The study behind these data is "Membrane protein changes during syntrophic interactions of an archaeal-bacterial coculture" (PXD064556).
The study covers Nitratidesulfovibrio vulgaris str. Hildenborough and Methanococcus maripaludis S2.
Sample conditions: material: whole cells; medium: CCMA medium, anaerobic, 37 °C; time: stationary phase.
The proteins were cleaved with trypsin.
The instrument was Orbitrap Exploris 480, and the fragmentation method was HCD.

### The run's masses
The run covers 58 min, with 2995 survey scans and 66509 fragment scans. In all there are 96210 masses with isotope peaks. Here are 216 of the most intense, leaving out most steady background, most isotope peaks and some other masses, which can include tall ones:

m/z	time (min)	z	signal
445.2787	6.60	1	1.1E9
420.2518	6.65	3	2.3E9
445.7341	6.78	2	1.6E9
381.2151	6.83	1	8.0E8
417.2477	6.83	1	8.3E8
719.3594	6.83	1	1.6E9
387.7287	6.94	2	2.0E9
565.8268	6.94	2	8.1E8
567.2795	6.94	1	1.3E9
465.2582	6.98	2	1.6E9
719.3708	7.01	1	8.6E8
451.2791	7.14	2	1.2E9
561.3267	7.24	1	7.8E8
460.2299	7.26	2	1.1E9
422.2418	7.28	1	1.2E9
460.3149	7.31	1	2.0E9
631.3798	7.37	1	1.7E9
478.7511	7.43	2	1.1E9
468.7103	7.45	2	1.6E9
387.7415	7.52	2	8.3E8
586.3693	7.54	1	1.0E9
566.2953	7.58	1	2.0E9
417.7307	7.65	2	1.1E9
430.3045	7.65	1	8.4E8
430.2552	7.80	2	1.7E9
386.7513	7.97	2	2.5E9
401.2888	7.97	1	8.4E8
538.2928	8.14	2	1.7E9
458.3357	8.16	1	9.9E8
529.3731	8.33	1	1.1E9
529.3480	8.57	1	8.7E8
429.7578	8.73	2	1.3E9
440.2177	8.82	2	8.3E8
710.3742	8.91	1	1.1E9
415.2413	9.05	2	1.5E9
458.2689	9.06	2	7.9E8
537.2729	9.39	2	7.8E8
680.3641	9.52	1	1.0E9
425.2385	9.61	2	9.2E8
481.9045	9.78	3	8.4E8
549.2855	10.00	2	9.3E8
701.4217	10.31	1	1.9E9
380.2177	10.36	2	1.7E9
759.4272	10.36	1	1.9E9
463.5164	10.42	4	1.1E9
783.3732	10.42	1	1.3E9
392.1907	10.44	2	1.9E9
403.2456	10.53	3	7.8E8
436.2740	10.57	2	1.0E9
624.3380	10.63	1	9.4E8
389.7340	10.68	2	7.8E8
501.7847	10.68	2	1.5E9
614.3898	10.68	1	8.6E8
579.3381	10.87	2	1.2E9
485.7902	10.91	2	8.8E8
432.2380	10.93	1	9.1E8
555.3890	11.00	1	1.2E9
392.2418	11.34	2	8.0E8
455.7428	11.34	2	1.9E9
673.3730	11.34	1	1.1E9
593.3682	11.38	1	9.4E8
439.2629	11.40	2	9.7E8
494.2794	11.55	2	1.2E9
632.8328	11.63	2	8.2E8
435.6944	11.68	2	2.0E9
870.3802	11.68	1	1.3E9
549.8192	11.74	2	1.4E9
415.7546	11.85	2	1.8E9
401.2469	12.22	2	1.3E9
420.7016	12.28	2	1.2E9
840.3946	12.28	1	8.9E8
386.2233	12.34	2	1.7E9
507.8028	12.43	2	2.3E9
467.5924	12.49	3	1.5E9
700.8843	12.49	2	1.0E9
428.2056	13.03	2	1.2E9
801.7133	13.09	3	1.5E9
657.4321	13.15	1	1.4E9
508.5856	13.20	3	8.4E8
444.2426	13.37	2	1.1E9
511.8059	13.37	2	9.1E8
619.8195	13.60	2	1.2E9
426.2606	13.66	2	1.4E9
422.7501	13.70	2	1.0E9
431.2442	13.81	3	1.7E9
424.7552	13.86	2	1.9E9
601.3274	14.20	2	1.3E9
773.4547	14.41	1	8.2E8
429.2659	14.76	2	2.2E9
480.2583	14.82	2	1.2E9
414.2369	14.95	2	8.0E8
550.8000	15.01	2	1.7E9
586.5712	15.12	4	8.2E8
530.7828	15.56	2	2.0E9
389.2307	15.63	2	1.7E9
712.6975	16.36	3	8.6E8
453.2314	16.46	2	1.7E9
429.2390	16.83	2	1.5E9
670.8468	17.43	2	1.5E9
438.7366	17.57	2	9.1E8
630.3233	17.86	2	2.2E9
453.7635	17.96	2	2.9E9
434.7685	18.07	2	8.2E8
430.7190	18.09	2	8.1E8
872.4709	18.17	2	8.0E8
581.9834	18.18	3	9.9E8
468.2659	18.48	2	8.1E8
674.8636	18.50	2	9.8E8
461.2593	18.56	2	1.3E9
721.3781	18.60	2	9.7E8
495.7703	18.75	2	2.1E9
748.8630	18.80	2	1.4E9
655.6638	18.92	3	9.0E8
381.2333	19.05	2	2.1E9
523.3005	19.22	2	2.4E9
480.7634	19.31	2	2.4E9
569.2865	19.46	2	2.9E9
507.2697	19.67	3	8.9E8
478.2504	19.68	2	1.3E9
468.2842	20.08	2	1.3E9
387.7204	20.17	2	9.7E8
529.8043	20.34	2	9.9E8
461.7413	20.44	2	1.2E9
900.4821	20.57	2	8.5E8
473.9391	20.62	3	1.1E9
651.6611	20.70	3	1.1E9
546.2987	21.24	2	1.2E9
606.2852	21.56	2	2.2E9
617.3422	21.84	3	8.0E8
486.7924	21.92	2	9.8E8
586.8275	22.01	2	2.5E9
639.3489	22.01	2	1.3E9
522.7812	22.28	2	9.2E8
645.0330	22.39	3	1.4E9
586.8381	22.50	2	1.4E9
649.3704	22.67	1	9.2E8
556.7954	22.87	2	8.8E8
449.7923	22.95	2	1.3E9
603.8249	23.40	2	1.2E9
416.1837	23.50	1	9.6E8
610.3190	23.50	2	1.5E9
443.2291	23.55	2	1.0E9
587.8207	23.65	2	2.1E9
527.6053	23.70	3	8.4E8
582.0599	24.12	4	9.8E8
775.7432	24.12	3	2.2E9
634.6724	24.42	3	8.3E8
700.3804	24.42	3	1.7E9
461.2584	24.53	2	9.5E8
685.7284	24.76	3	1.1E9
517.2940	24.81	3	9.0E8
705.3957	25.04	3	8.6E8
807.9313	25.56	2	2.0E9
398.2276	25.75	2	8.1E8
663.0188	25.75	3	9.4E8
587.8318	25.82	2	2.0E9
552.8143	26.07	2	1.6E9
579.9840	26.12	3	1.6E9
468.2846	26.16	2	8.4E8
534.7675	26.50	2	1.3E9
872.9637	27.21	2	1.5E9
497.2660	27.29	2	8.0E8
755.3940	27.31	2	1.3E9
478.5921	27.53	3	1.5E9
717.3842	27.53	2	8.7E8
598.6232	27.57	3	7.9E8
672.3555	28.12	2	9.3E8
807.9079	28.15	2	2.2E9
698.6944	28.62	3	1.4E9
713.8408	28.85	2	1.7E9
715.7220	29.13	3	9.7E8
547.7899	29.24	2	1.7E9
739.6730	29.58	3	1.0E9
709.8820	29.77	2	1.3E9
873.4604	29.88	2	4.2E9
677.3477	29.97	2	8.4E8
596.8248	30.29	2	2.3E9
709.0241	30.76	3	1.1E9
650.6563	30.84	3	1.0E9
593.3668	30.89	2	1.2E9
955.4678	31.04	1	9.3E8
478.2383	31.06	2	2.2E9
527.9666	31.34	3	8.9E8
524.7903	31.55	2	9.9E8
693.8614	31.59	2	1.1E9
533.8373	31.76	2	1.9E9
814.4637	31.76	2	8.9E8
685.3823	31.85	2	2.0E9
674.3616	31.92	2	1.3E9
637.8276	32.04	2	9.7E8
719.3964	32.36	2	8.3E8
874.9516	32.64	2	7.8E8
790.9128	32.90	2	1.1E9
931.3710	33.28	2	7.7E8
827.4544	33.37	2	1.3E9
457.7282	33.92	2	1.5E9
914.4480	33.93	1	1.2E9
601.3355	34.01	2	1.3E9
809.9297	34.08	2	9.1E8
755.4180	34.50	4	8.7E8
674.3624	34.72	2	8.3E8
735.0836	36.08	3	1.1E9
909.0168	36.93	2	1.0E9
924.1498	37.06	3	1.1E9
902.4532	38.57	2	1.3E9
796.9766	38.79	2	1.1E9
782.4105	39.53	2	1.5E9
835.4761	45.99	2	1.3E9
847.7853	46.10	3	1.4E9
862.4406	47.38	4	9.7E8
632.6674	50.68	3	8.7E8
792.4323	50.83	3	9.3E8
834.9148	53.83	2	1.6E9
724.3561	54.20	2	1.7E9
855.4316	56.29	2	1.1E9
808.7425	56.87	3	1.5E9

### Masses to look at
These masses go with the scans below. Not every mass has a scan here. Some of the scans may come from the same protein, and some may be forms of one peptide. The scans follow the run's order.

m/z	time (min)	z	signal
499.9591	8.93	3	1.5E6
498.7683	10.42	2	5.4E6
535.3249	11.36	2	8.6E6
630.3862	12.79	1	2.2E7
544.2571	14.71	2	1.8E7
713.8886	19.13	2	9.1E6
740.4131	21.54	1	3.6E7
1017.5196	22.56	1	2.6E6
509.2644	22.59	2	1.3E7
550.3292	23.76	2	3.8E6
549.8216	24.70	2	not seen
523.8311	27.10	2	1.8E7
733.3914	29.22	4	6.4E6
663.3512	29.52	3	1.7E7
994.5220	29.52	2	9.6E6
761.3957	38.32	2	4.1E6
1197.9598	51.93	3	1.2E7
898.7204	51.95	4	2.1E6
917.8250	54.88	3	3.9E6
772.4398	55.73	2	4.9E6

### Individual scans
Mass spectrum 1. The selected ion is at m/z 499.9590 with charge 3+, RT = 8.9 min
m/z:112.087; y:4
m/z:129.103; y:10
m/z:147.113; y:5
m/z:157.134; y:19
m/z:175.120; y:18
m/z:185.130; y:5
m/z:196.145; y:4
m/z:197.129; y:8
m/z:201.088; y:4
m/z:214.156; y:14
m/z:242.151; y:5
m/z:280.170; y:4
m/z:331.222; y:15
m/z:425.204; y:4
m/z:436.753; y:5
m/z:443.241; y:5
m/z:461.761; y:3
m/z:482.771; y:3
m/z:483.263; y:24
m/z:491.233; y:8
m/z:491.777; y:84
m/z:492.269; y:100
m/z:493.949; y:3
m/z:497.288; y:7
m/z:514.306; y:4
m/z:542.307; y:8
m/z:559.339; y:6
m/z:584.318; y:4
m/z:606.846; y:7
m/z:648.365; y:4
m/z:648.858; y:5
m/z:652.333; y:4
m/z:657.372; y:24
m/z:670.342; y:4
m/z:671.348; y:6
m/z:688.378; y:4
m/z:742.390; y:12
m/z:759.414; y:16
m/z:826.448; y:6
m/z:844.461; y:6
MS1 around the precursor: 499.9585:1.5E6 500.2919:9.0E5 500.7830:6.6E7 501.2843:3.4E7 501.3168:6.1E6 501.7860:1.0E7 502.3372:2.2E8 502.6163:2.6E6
Ion assignments: y12++ 657.372, a2 157.134, y1-H2O 129.103, y11++ 606.846, b2 185.130, y1 147.113, y12-NH3++ 648.858, y9++ 514.306, y12-H2O++ 648.365, p-H2O+++ 493.949
Interpretation: ALTNAGHSVKPFKK
Probability correct: 90%
Could also be: none
Probable co-eluting peptide: QLAEVERR (2+), giving y1 175.120, b2 242.151, y2 331.222, b6 670.342, y5 688.378, y6 759.414, b7 826.448

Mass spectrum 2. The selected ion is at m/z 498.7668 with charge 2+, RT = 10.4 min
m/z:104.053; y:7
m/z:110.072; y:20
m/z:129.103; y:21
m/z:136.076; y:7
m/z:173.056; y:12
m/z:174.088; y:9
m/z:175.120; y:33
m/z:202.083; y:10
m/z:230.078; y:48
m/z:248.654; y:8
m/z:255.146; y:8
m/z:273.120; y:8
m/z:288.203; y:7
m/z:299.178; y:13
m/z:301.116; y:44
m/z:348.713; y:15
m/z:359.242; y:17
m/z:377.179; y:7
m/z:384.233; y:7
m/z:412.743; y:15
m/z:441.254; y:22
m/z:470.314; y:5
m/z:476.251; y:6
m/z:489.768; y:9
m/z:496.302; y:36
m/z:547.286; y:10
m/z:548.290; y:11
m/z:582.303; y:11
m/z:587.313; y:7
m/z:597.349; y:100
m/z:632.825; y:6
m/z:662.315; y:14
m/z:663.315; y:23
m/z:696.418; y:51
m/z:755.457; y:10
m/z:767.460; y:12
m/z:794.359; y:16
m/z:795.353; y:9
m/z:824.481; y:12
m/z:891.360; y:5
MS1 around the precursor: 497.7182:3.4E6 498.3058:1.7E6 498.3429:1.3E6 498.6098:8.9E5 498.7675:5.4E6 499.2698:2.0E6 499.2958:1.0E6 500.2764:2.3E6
Ion assignments: y5 597.349, y6 696.418, b3 230.078, b4 301.116, y4 496.302, y1 175.120, y9++ 441.254, imm(H) 110.072, y3 359.242, y8++ 412.743, y6++ 348.713, y5++ 299.178, b2 173.056, y7 767.460, y8 824.481, a3 202.083, a4 273.120, y7++ 384.233, y2 288.203
Interpretation: DGGAVTHALR
Probability correct: 99%
Could also be: none
Probable co-eluting peptide: NSMDAVSDR (2+), giving y3 377.179, y4 476.251, y5 547.286, y6 662.315

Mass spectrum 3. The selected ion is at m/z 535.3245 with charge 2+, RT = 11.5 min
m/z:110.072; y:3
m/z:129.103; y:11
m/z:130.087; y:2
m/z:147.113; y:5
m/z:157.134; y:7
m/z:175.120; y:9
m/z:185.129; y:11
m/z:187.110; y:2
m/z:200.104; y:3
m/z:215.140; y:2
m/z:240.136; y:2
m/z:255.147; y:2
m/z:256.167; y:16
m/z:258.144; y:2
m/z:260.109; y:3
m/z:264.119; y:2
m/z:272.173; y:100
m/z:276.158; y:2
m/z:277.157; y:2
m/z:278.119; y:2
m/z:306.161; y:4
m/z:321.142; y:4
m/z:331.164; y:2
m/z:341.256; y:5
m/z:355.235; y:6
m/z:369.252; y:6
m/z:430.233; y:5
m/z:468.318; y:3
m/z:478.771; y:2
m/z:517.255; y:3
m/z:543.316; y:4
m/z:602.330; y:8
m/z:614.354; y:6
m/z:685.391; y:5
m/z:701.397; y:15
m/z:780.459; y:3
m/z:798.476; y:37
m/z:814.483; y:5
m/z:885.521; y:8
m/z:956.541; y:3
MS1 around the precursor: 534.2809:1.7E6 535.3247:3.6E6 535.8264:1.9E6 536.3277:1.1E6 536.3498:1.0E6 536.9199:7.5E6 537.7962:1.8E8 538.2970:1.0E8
Ion assignments: y2 272.173, b8 798.476, b3 256.167, y6 701.397, b2 185.129, y1 175.120, y8 885.521, y5 602.330, a2 157.134, b4 369.252, int. AAIV 355.235, int. VSKD 430.233, a4 341.256, y7 814.483, b8-H2O 780.459, b5 468.318, y2-NH3 255.147, int. VS 187.110, int. SKD 331.164
Interpretation: IAAIVSKDPR
Probability correct: 99%
Could also be: none

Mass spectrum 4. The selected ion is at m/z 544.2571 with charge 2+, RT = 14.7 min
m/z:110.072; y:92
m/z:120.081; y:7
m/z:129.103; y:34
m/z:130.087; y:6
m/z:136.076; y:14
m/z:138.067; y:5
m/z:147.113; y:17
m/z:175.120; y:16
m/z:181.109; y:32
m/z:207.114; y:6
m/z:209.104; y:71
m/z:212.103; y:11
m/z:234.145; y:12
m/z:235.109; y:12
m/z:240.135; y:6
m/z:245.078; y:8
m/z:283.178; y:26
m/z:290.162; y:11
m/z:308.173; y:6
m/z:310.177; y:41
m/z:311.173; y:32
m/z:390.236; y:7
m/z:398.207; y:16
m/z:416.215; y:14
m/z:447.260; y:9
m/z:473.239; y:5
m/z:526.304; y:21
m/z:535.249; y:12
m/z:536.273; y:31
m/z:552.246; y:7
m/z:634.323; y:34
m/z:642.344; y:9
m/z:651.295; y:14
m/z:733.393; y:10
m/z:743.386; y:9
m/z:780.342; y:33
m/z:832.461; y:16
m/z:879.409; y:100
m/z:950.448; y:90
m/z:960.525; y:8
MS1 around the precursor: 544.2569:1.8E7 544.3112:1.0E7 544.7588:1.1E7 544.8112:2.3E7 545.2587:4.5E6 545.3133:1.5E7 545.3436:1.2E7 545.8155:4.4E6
Ion assignments: y7 879.409, imm(H) 110.072, y8 950.448, b2 209.104, y6 780.342, a2 181.109, y4 536.273, y1 175.120, y5 651.295, p-H2O++ 535.249, b3-H2O 290.162, int. ED 245.078, b5 552.246, b3 308.173
Interpretation: HAVEDMMVR
Probability correct: 99%
Could also be: none
Probable co-eluting peptide: KQVVPNFEK (2+), giving y1 147.113, y5 634.323, y6 733.393, y7 832.461, y8 960.525

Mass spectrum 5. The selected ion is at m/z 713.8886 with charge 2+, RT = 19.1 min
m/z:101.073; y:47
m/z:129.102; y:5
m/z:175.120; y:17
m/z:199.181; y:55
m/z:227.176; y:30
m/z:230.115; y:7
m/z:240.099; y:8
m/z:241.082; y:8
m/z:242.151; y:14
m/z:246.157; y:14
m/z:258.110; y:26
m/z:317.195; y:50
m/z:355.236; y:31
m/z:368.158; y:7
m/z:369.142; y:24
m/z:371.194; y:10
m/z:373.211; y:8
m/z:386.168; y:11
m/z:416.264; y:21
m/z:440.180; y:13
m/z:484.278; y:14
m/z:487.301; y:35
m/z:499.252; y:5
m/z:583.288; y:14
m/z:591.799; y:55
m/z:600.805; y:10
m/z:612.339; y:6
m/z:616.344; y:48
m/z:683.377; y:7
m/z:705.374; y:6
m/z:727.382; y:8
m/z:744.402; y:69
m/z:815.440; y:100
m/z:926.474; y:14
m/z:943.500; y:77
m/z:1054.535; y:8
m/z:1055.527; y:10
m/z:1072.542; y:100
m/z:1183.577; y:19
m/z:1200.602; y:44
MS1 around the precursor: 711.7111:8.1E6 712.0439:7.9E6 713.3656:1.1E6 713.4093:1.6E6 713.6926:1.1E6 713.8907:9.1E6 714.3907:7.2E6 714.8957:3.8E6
Ion assignments: y8 815.440, y10 1072.542, y9 943.500, y7 744.402, a2 199.181, y11-H2O++ 591.799, y3 317.195, y6 616.344, imm(Q) 101.073, y11 1200.602, y5 487.301, b3 355.236, b2 227.176, int. QE 258.110, y4 416.264, y11-NH3 1183.577, y1 175.120, int. LQ 242.151, y2 246.157, y9-NH3 926.474, b4 484.278, int. QEQ 386.168, y11++ 600.805, int. LQE 371.194, int. QE-H2O 240.099, y7-NH3 727.382, y10-H2O 1054.535, b6 683.377, int. QE-CO 230.115, int. QEQ-H2O 368.158, p-NH3++ 705.374, b5 612.339, int. LQEQ 499.252
Interpretation: LLQEQAQEAVAAR
Probability correct: 99%
Could also be: none

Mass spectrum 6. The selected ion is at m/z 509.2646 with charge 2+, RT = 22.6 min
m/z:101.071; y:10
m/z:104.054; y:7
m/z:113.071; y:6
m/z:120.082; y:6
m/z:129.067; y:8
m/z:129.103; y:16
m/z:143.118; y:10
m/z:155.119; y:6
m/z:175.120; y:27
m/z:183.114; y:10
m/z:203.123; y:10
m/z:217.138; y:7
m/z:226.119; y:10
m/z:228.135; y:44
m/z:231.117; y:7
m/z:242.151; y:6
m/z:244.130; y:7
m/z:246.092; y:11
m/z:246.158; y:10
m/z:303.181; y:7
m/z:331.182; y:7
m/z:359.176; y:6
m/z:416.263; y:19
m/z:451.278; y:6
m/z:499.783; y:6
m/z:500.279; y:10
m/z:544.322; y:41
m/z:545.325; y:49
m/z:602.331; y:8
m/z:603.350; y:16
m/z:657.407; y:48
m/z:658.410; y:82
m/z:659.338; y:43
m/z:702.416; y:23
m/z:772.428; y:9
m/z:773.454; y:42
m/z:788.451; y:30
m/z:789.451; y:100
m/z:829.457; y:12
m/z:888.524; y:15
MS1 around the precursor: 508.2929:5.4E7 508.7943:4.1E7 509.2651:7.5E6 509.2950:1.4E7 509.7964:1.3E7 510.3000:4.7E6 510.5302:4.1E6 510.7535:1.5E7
Ion assignments: y1 175.120, y9 829.457, b3 246.092, y2 246.158, y8 772.428, y6 602.331, a4 331.182, imm(M) 104.054, b4 359.176
Interpretation: GMGIGGALDAR
Probability correct: 99%
Could also be: none
Probable co-eluting peptide: GAVMLQIQR (2+), giving b2 129.067, b3 228.135, y2 303.181, y3 416.263, y4 544.322, y5 657.407, y6 788.451

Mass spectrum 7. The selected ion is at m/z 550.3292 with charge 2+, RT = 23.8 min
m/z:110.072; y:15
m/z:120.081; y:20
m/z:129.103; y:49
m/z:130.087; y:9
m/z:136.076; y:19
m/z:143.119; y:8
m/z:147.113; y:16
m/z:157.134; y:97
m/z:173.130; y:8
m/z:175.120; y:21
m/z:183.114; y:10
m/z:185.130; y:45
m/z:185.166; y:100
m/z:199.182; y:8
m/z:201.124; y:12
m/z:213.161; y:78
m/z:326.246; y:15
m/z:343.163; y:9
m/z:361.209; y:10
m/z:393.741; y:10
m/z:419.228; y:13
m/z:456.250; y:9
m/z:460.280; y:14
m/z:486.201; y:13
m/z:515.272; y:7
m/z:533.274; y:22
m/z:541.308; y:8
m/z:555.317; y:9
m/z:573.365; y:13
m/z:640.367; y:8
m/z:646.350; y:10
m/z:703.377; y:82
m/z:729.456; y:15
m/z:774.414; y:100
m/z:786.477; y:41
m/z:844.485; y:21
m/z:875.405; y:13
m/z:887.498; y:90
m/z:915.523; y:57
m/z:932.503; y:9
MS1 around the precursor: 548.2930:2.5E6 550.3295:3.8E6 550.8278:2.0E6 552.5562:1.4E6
Ion assignments: a2 185.166, y9 774.414, y10 887.498, y8 703.377, b2 213.161, y1-H2O 129.103, y6 533.274, y1 147.113, b3 326.246, y5 419.228, y7 646.350, y1-NH3 130.087
Interpretation: LVIAGLNGGTGK
Probability correct: 99%
Could also be: none
Probable co-eluting peptide: AIADGVIVVDK (2+), giving b2 185.130, y3 361.209, y4 460.280, y5 573.365, b7 640.367, y7 729.456, y8 844.485, y9 915.523

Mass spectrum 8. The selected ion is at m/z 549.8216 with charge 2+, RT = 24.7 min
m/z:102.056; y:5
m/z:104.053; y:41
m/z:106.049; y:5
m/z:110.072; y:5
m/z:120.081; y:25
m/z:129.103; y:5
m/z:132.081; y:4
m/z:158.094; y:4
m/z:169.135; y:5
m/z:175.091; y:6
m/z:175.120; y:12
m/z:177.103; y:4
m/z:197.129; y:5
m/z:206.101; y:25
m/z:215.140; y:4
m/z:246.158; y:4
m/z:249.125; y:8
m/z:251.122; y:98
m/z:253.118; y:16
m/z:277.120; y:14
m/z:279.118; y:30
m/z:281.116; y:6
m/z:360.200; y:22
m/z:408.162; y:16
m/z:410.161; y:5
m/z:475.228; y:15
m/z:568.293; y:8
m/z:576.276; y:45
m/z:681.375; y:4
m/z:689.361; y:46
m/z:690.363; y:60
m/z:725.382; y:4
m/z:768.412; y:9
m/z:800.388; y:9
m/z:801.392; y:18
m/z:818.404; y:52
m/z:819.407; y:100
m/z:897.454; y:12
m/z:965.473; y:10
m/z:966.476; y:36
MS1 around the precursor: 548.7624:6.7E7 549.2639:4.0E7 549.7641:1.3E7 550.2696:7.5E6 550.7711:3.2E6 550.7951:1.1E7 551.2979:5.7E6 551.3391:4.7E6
Ion assignments: -
Interpretation: no reliable match
Some peaks fit a peptide that may have been co-isolated: MFELTDNAR (2+), giving y1 175.120, y2 246.158, b2 279.118, y3 360.200, b3 408.162, y4 475.228, y5 576.276, y6 689.361, y7 818.404, y8 965.473

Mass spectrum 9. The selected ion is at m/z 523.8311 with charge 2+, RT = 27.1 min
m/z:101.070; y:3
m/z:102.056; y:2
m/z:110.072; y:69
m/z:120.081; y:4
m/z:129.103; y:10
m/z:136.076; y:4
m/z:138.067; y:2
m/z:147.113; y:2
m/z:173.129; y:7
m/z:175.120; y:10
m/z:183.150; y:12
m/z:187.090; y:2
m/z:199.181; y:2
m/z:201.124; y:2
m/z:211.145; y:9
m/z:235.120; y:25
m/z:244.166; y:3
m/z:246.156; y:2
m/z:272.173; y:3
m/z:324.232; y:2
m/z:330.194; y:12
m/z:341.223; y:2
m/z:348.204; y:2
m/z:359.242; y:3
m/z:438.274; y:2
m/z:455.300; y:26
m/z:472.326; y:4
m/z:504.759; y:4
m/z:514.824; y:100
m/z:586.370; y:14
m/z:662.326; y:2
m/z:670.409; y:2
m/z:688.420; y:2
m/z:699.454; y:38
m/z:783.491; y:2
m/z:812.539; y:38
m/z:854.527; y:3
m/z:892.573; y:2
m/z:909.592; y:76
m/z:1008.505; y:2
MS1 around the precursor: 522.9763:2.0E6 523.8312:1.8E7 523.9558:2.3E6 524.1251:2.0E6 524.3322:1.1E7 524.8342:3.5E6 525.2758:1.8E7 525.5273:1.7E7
Ion assignments: p-H2O++ 514.824, y8 909.592, imm(H) 110.072, y6 699.454, y7 812.539, y8++ 455.300, b2 235.120, y5 586.370, int. PL-CO 183.150, b3-H2O 330.194, y1 175.120, int. PL 211.145, y4 472.326, y3 359.242, b8-H2O 854.527, b7-H2O 783.491, b6-H2O 670.409, b6 688.420, int. PLL 324.232, y8-NH3 892.573, int. LLN 341.223, b3 348.204, y2 246.156, int. PLLN 438.274
Interpretation: HPLLNLLAR
Probability correct: 99%
Could also be: none

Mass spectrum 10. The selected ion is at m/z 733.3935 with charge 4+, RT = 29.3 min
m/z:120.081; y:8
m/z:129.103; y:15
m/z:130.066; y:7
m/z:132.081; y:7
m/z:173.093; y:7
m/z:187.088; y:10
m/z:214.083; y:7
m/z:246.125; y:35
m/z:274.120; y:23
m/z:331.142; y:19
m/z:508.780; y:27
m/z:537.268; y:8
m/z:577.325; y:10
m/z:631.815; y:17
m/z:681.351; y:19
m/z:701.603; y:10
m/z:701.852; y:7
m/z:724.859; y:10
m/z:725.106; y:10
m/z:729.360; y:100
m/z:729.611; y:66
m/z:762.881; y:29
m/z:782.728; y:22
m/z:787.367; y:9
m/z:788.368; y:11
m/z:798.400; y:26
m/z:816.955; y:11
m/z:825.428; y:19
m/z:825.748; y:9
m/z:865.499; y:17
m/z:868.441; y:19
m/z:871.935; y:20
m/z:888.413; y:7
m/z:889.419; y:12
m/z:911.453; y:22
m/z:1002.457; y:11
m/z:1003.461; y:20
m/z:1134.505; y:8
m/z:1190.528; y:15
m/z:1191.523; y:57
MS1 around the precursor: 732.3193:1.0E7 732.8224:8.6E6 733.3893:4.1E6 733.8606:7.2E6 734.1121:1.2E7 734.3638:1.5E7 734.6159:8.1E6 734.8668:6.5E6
Ion assignments: y1-H2O 129.103, y16++ 816.955, y17+++ 577.325
Interpretation: SHHAPLATVGDNPPVDGALEVHIADAVVK selected as M+1
Probability correct: 40%
Could also be: none

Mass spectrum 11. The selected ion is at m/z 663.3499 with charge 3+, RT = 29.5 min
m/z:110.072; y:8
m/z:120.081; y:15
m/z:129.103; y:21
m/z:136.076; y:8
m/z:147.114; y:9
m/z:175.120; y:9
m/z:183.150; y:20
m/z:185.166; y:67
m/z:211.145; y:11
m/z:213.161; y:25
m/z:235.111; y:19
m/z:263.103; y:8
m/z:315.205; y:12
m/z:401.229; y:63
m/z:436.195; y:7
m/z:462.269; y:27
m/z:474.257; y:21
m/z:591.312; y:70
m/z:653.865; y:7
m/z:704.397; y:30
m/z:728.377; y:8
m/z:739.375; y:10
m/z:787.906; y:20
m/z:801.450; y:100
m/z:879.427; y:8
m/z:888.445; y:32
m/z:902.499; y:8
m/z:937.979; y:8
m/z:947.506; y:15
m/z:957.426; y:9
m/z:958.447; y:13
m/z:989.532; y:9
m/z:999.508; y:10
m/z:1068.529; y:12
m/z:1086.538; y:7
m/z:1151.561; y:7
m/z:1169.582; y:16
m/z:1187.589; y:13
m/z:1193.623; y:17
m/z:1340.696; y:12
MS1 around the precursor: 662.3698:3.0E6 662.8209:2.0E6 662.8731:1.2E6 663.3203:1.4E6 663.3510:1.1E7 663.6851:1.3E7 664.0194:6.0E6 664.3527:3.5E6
Ion assignments: y7 801.450, y5 591.312, a2 185.166, y7++ 401.229, y16++ 888.445, y6 704.397, y4 462.269, b2 213.161, int. PI-CO 183.150, y14++ 787.906, int. FS 235.111, y11 1193.623, b11-H2O 1169.582, imm(F) 120.081, b11 1187.589, b10-H2O 1068.529, y12 1340.696, int. PI 211.145, y13++ 739.375, b9 999.508, y1 175.120, y9 989.532, y17++ 937.979, imm(H) 110.072, y8 902.499, b10 1086.538, int. NSPH 436.195
Interpretation: LVNSPHFGFSTPIETVSR
Probability correct: 99%
Could also be: none

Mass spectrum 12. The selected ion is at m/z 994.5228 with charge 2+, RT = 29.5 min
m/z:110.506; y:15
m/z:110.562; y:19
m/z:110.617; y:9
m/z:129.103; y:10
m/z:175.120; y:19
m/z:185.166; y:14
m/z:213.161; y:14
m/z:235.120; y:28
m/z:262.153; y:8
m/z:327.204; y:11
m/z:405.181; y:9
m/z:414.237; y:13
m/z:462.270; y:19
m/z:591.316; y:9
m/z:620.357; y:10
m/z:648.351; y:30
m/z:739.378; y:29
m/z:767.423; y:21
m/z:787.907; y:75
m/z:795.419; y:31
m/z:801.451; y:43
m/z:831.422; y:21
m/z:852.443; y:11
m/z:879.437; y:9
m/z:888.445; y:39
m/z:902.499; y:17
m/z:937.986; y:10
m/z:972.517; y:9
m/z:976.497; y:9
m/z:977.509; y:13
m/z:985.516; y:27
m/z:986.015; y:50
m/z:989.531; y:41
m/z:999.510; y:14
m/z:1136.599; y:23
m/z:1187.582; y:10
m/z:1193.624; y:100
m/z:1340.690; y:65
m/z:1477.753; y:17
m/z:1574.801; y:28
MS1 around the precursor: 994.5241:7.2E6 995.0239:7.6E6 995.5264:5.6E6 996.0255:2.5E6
The same neutral mass as scan 11, in a different charge state and at about the same time. Recurring here: scan 11's y8, y9, y11, y12, y13++, y14++, y16++ and y17++.
Ion assignments: y11 1193.624, y14++ 787.907, y12 1340.690, p-NH3++ 986.015, y7 801.451, y9 989.531, y16++ 888.445, b7 795.419, b6 648.351, y13++ 739.378, int. PH 235.120, y14 1574.801, p-H2O++ 985.516, y10 1136.599, a7 767.423, y15++ 831.422, y1 175.120, y4 462.270, y8 902.499, y13 1477.753, a2 185.166, b9 999.510, b2 213.161, b4 414.237, b3 327.204, b8 852.443, a6 620.357, y17++ 937.986, b11 1187.582, y16-H2O++ 879.437, y5 591.316, y2 262.153
Interpretation: LVNSPHFGFSTPIETVSR
Probability correct: 99%
Could also be: none

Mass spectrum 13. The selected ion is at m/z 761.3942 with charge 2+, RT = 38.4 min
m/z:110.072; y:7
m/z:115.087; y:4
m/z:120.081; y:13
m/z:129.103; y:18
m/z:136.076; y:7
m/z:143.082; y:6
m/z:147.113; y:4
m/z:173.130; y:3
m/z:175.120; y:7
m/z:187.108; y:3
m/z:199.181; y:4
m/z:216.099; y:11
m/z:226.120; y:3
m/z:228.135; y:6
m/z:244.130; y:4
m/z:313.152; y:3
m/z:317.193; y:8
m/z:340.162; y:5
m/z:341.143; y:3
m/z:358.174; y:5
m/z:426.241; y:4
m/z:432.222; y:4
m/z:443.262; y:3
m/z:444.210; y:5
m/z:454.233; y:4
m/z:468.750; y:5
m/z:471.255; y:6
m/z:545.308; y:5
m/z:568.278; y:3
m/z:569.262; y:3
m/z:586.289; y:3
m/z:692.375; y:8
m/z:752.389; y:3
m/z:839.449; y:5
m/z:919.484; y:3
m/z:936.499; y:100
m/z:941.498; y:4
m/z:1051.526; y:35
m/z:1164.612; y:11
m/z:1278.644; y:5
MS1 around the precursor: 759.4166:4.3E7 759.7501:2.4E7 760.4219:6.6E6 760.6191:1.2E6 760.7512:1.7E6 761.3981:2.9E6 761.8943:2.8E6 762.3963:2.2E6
Ion assignments: y8 936.499, y9 1051.526, imm(F) 120.081, y10 1164.612, int. TN 216.099, y6 692.375, y3 317.193, y1 175.120, int. NL 228.135, b5 471.255, b2 143.082, y5 545.308, b4 358.174, int. TNLD 444.210, y11 1278.644, b4-H2O 340.162, y7 839.449, y8++ 468.750, b5-NH3 454.233, b3 244.130, y4 432.222, a2 115.087, b3-H2O 226.120, b4-NH3 341.143, b6-H2O 568.278, p-H2O++ 752.389, b6 586.289, b6-NH3 569.262, a5 443.262
Interpretation: AATNLDPFFLDAAR
Probability correct: 99%
Could also be: none

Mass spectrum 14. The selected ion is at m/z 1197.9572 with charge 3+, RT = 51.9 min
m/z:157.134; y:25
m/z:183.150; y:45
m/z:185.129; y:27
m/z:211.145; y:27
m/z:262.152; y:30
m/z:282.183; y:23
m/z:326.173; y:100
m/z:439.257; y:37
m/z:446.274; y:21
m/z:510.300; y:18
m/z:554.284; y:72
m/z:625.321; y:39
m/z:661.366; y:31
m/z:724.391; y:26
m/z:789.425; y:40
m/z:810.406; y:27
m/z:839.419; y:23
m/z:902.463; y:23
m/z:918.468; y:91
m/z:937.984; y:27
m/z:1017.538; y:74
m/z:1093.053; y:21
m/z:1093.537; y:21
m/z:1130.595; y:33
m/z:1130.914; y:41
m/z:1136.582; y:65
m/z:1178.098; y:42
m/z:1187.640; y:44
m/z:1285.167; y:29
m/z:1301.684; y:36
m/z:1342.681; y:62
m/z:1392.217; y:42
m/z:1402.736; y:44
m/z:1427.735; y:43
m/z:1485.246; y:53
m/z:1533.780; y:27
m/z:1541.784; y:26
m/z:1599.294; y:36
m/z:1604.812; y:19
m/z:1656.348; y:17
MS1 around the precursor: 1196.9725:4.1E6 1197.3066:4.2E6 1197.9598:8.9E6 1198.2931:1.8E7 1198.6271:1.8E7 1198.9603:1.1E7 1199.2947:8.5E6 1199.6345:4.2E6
Ion assignments: int. PLD 326.173, y8 918.468, y9 1017.538, int. PLDLD 554.284, y33+++ 1136.582, y26++ 1342.681, y29++ 1485.246, int. PL-CO 183.150, y11 1187.640, y13 1402.736, y28++ 1427.735, y23++ 1178.098, y27++ 1392.217, y7 789.425, int. PLDLDA 625.321, int. PLDL 439.257, y31++ 1599.294, y12 1301.684, y6 661.366, y2 262.152, y25++ 1285.167, int. PL 211.145, y14 1533.780, b2 185.129, y30++ 1541.784, a2 157.134, b3 282.183, b18++ 902.463, y21++ 1093.053, y4 446.274, y15 1604.812, b5 510.300
Interpretation: IAPLDLDAVDTLGLSGHDIAAMTNGLVEQSQALSR
Probability correct: 99%
Could also be: none

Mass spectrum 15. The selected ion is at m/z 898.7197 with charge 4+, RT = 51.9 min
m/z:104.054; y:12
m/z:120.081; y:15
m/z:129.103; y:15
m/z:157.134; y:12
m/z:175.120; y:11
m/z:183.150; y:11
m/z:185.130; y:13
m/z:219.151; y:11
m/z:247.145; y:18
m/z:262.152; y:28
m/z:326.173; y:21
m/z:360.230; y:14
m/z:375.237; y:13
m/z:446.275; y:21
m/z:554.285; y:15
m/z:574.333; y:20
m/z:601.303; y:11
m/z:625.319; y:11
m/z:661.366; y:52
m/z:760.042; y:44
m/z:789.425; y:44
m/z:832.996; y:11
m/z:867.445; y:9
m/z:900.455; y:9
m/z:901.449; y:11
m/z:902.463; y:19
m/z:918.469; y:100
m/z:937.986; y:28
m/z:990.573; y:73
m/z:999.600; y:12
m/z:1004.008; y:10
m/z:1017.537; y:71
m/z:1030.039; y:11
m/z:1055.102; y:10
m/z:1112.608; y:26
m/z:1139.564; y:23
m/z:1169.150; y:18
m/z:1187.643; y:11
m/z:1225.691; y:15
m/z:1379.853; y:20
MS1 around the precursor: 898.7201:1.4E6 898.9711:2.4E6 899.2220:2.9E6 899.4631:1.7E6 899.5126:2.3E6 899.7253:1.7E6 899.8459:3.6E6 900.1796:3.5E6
Same neutral mass as scan 14, at another charge and at about the same time. Recurring here: that scan's b18++, y2, y4, y6, y7, y8, y9 and y11.
Ion assignments: y8 918.469, y9 1017.537, y6 661.366, y7 789.425, y2 262.152, y10-H2O 1112.608, y4 446.275, int. PLD 326.173, y5 574.333, b18++ 902.463, int. PLDLD 554.285, b2 185.130, y3 375.237, imm(M) 104.054, a2 157.134, b21++ 1030.039, int. PLDLDA 625.319, y11 1187.643, y8-NH3 901.449, y1 175.120, y8-H2O 900.455
Interpretation: IAPLDLDAVDTLGLSGHDIAAMTNGLVEQSQALSR
Probability correct: 90%
Could also be: none

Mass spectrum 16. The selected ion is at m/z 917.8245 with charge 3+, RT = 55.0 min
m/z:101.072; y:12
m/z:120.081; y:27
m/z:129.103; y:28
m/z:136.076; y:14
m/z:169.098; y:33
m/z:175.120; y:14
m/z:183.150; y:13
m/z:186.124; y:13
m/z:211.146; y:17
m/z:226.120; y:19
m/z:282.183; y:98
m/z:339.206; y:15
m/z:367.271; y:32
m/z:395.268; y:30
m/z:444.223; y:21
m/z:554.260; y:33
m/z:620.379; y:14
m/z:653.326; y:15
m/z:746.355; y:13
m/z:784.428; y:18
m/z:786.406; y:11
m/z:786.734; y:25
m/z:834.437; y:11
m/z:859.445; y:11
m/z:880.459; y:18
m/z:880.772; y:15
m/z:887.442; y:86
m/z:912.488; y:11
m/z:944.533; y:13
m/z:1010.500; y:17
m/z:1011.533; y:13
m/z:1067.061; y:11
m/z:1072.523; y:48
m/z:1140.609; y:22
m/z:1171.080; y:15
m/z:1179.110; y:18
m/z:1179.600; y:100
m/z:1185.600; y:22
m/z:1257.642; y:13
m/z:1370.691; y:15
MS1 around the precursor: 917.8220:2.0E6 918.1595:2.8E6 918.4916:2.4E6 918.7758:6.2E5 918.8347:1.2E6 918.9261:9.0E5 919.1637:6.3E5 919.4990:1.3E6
Ion assignments: b3 282.183, y7 887.442, y9 1072.523, y4 554.260, int. PA 169.098, a4 367.271, b4 395.268, imm(F) 120.081, y10 1185.600, b10 1140.609, y7++ 444.223, int. PQ 226.120, y20++ 1179.110, b2 211.146, int. LPQ 339.206, y5 653.326, y12 1370.691, b6 620.379, imm(Y) 136.076, y1 175.120, int. PQLFME 746.355, a2 183.150, imm(Q) 101.072
Interpretation: IPALPQLFMELQNALGQPHVSYER
Probability correct: 99%
Could also be: none

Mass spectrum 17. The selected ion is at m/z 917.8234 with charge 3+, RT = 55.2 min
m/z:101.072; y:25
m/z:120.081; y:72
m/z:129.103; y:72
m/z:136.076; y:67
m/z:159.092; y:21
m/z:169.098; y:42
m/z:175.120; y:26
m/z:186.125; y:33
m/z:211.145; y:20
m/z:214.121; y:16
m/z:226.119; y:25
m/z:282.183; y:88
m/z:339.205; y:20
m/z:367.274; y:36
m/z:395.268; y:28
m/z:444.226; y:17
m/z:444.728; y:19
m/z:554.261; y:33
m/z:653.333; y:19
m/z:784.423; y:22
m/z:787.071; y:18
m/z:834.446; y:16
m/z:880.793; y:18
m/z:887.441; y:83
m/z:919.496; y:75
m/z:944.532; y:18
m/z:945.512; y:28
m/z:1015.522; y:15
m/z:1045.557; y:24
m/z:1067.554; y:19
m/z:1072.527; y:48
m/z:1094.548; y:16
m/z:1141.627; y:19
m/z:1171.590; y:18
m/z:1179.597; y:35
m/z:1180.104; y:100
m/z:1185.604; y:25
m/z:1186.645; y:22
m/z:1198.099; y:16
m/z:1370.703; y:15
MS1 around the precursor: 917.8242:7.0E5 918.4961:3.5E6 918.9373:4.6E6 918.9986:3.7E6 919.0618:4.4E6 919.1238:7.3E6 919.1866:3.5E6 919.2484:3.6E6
The same precursor as scan 16 and at about the same time. Shared peaks include scan 16's y1, y4, y5, y7, y7++, y9, y10 and y12.
Ion assignments: b3 282.183, y7 887.441, imm(F) 120.081, imm(Y) 136.076, y9 1072.527, int. PA 169.098, a4 367.274, y4 554.261, b4 395.268, y1 175.120, y10 1185.604, imm(Q) 101.072, int. PQ 226.119, b2 211.145, int. LPQ 339.205, y5 653.333, y7++ 444.226, y12 1370.703
Interpretation: IPALPQLFMELQNALGQPHVSYER
Probability correct: 90%
Could also be: none

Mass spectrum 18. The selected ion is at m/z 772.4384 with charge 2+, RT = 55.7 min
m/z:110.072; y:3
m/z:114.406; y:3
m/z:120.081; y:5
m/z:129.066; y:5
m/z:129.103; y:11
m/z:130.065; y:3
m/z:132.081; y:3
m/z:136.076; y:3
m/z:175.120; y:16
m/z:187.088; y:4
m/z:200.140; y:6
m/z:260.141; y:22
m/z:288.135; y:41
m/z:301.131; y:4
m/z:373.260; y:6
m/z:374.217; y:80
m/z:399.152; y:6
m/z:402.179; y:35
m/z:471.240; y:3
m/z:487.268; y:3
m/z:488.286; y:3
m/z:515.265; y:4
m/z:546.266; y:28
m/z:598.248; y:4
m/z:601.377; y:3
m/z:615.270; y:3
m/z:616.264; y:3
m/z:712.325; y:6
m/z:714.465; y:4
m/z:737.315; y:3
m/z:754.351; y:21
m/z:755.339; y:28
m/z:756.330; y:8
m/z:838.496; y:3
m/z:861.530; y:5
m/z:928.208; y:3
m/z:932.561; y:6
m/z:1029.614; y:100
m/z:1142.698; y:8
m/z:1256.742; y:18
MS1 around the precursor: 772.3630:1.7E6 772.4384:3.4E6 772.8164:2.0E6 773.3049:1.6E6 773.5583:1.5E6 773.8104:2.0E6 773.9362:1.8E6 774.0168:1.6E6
Ion assignments: y9 1029.614, b2 288.135, b3 402.179, a2 260.141, y11 1256.742, y1 175.120, y10 1142.698, y8 932.561, y3 373.260, y7 861.530, imm(F) 120.081, b4 515.265, int. WN 301.131, y4 488.286, a4 487.268
Interpretation: TWNLPAFLIDVVR
Probability correct: 99%
Could also be: none

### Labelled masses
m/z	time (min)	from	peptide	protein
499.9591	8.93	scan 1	ALTNAGHSVKPFKK	cobB-1
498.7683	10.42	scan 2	DGGAVTHALR	cobB-1
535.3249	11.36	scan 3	IAAIVSKDPR	Putative signal transduction protein (A0A0H3A705)
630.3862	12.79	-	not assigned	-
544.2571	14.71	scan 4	HAVEDMMVR	Putative signal transduction protein (A0A0H3A705)
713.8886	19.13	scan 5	LLQEQAQEAVAAR	Putative signal transduction protein (A0A0H3A705)
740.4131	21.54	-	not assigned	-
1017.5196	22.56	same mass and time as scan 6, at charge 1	GMGIGGALDAR	Putative signal transduction protein (A0A0H3A705)
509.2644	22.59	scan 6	GMGIGGALDAR	Putative signal transduction protein (A0A0H3A705)
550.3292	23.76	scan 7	LVIAGLNGGTGK	cobB-1
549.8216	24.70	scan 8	not assigned	-
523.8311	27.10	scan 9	HPLLNLLAR	Putative signal transduction protein (A0A0H3A705)
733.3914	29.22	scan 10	SHHAPLATVGDNPPVDGALEVHIADAVVK selected as M+1 (only a guess)	a variant or close relative of Putative signal transduction protein (A0A0H3A705), if the peptide is right
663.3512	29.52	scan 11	LVNSPHFGFSTPIETVSR	Putative signal transduction protein (A0A0H3A705)
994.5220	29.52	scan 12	LVNSPHFGFSTPIETVSR	Putative signal transduction protein (A0A0H3A705)
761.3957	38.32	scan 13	AATNLDPFFLDAAR	cobB-1
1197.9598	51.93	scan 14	IAPLDLDAVDTLGLSGHDIAAMTNGLVEQSQALSR	Putative signal transduction protein (A0A0H3A705)
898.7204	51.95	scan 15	IAPLDLDAVDTLGLSGHDIAAMTNGLVEQSQALSR	Putative signal transduction protein (A0A0H3A705)
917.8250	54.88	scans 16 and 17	IPALPQLFMELQNALGQPHVSYER	Putative signal transduction protein (A0A0H3A705)
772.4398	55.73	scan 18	TWNLPAFLIDVVR	Putative signal transduction protein (A0A0H3A705)

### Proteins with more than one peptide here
- Scans 1, 2, 7 and 13: 4 peptides of Cobyrinate a,c-diamide synthase (cobB-1, Q72F13, Nitratidesulfovibrio vulgaris). These scans cover residues 6-17, 27-40, 57-70 and 403-412 of its 468 residues.
- Scans 3, 4, 5, 6, 9, 11, 12, 14, 15, 16, 17 and 18: 9 peptides of Putative signal transduction protein (Dvul_0903, A0A0H3A705, Nitratidesulfovibrio vulgaris). These scans cover residues 16-28, 36-53, 99-132, 140-157, 277-289 and 319-364 of its 369 residues. Scan 10 may belong here too.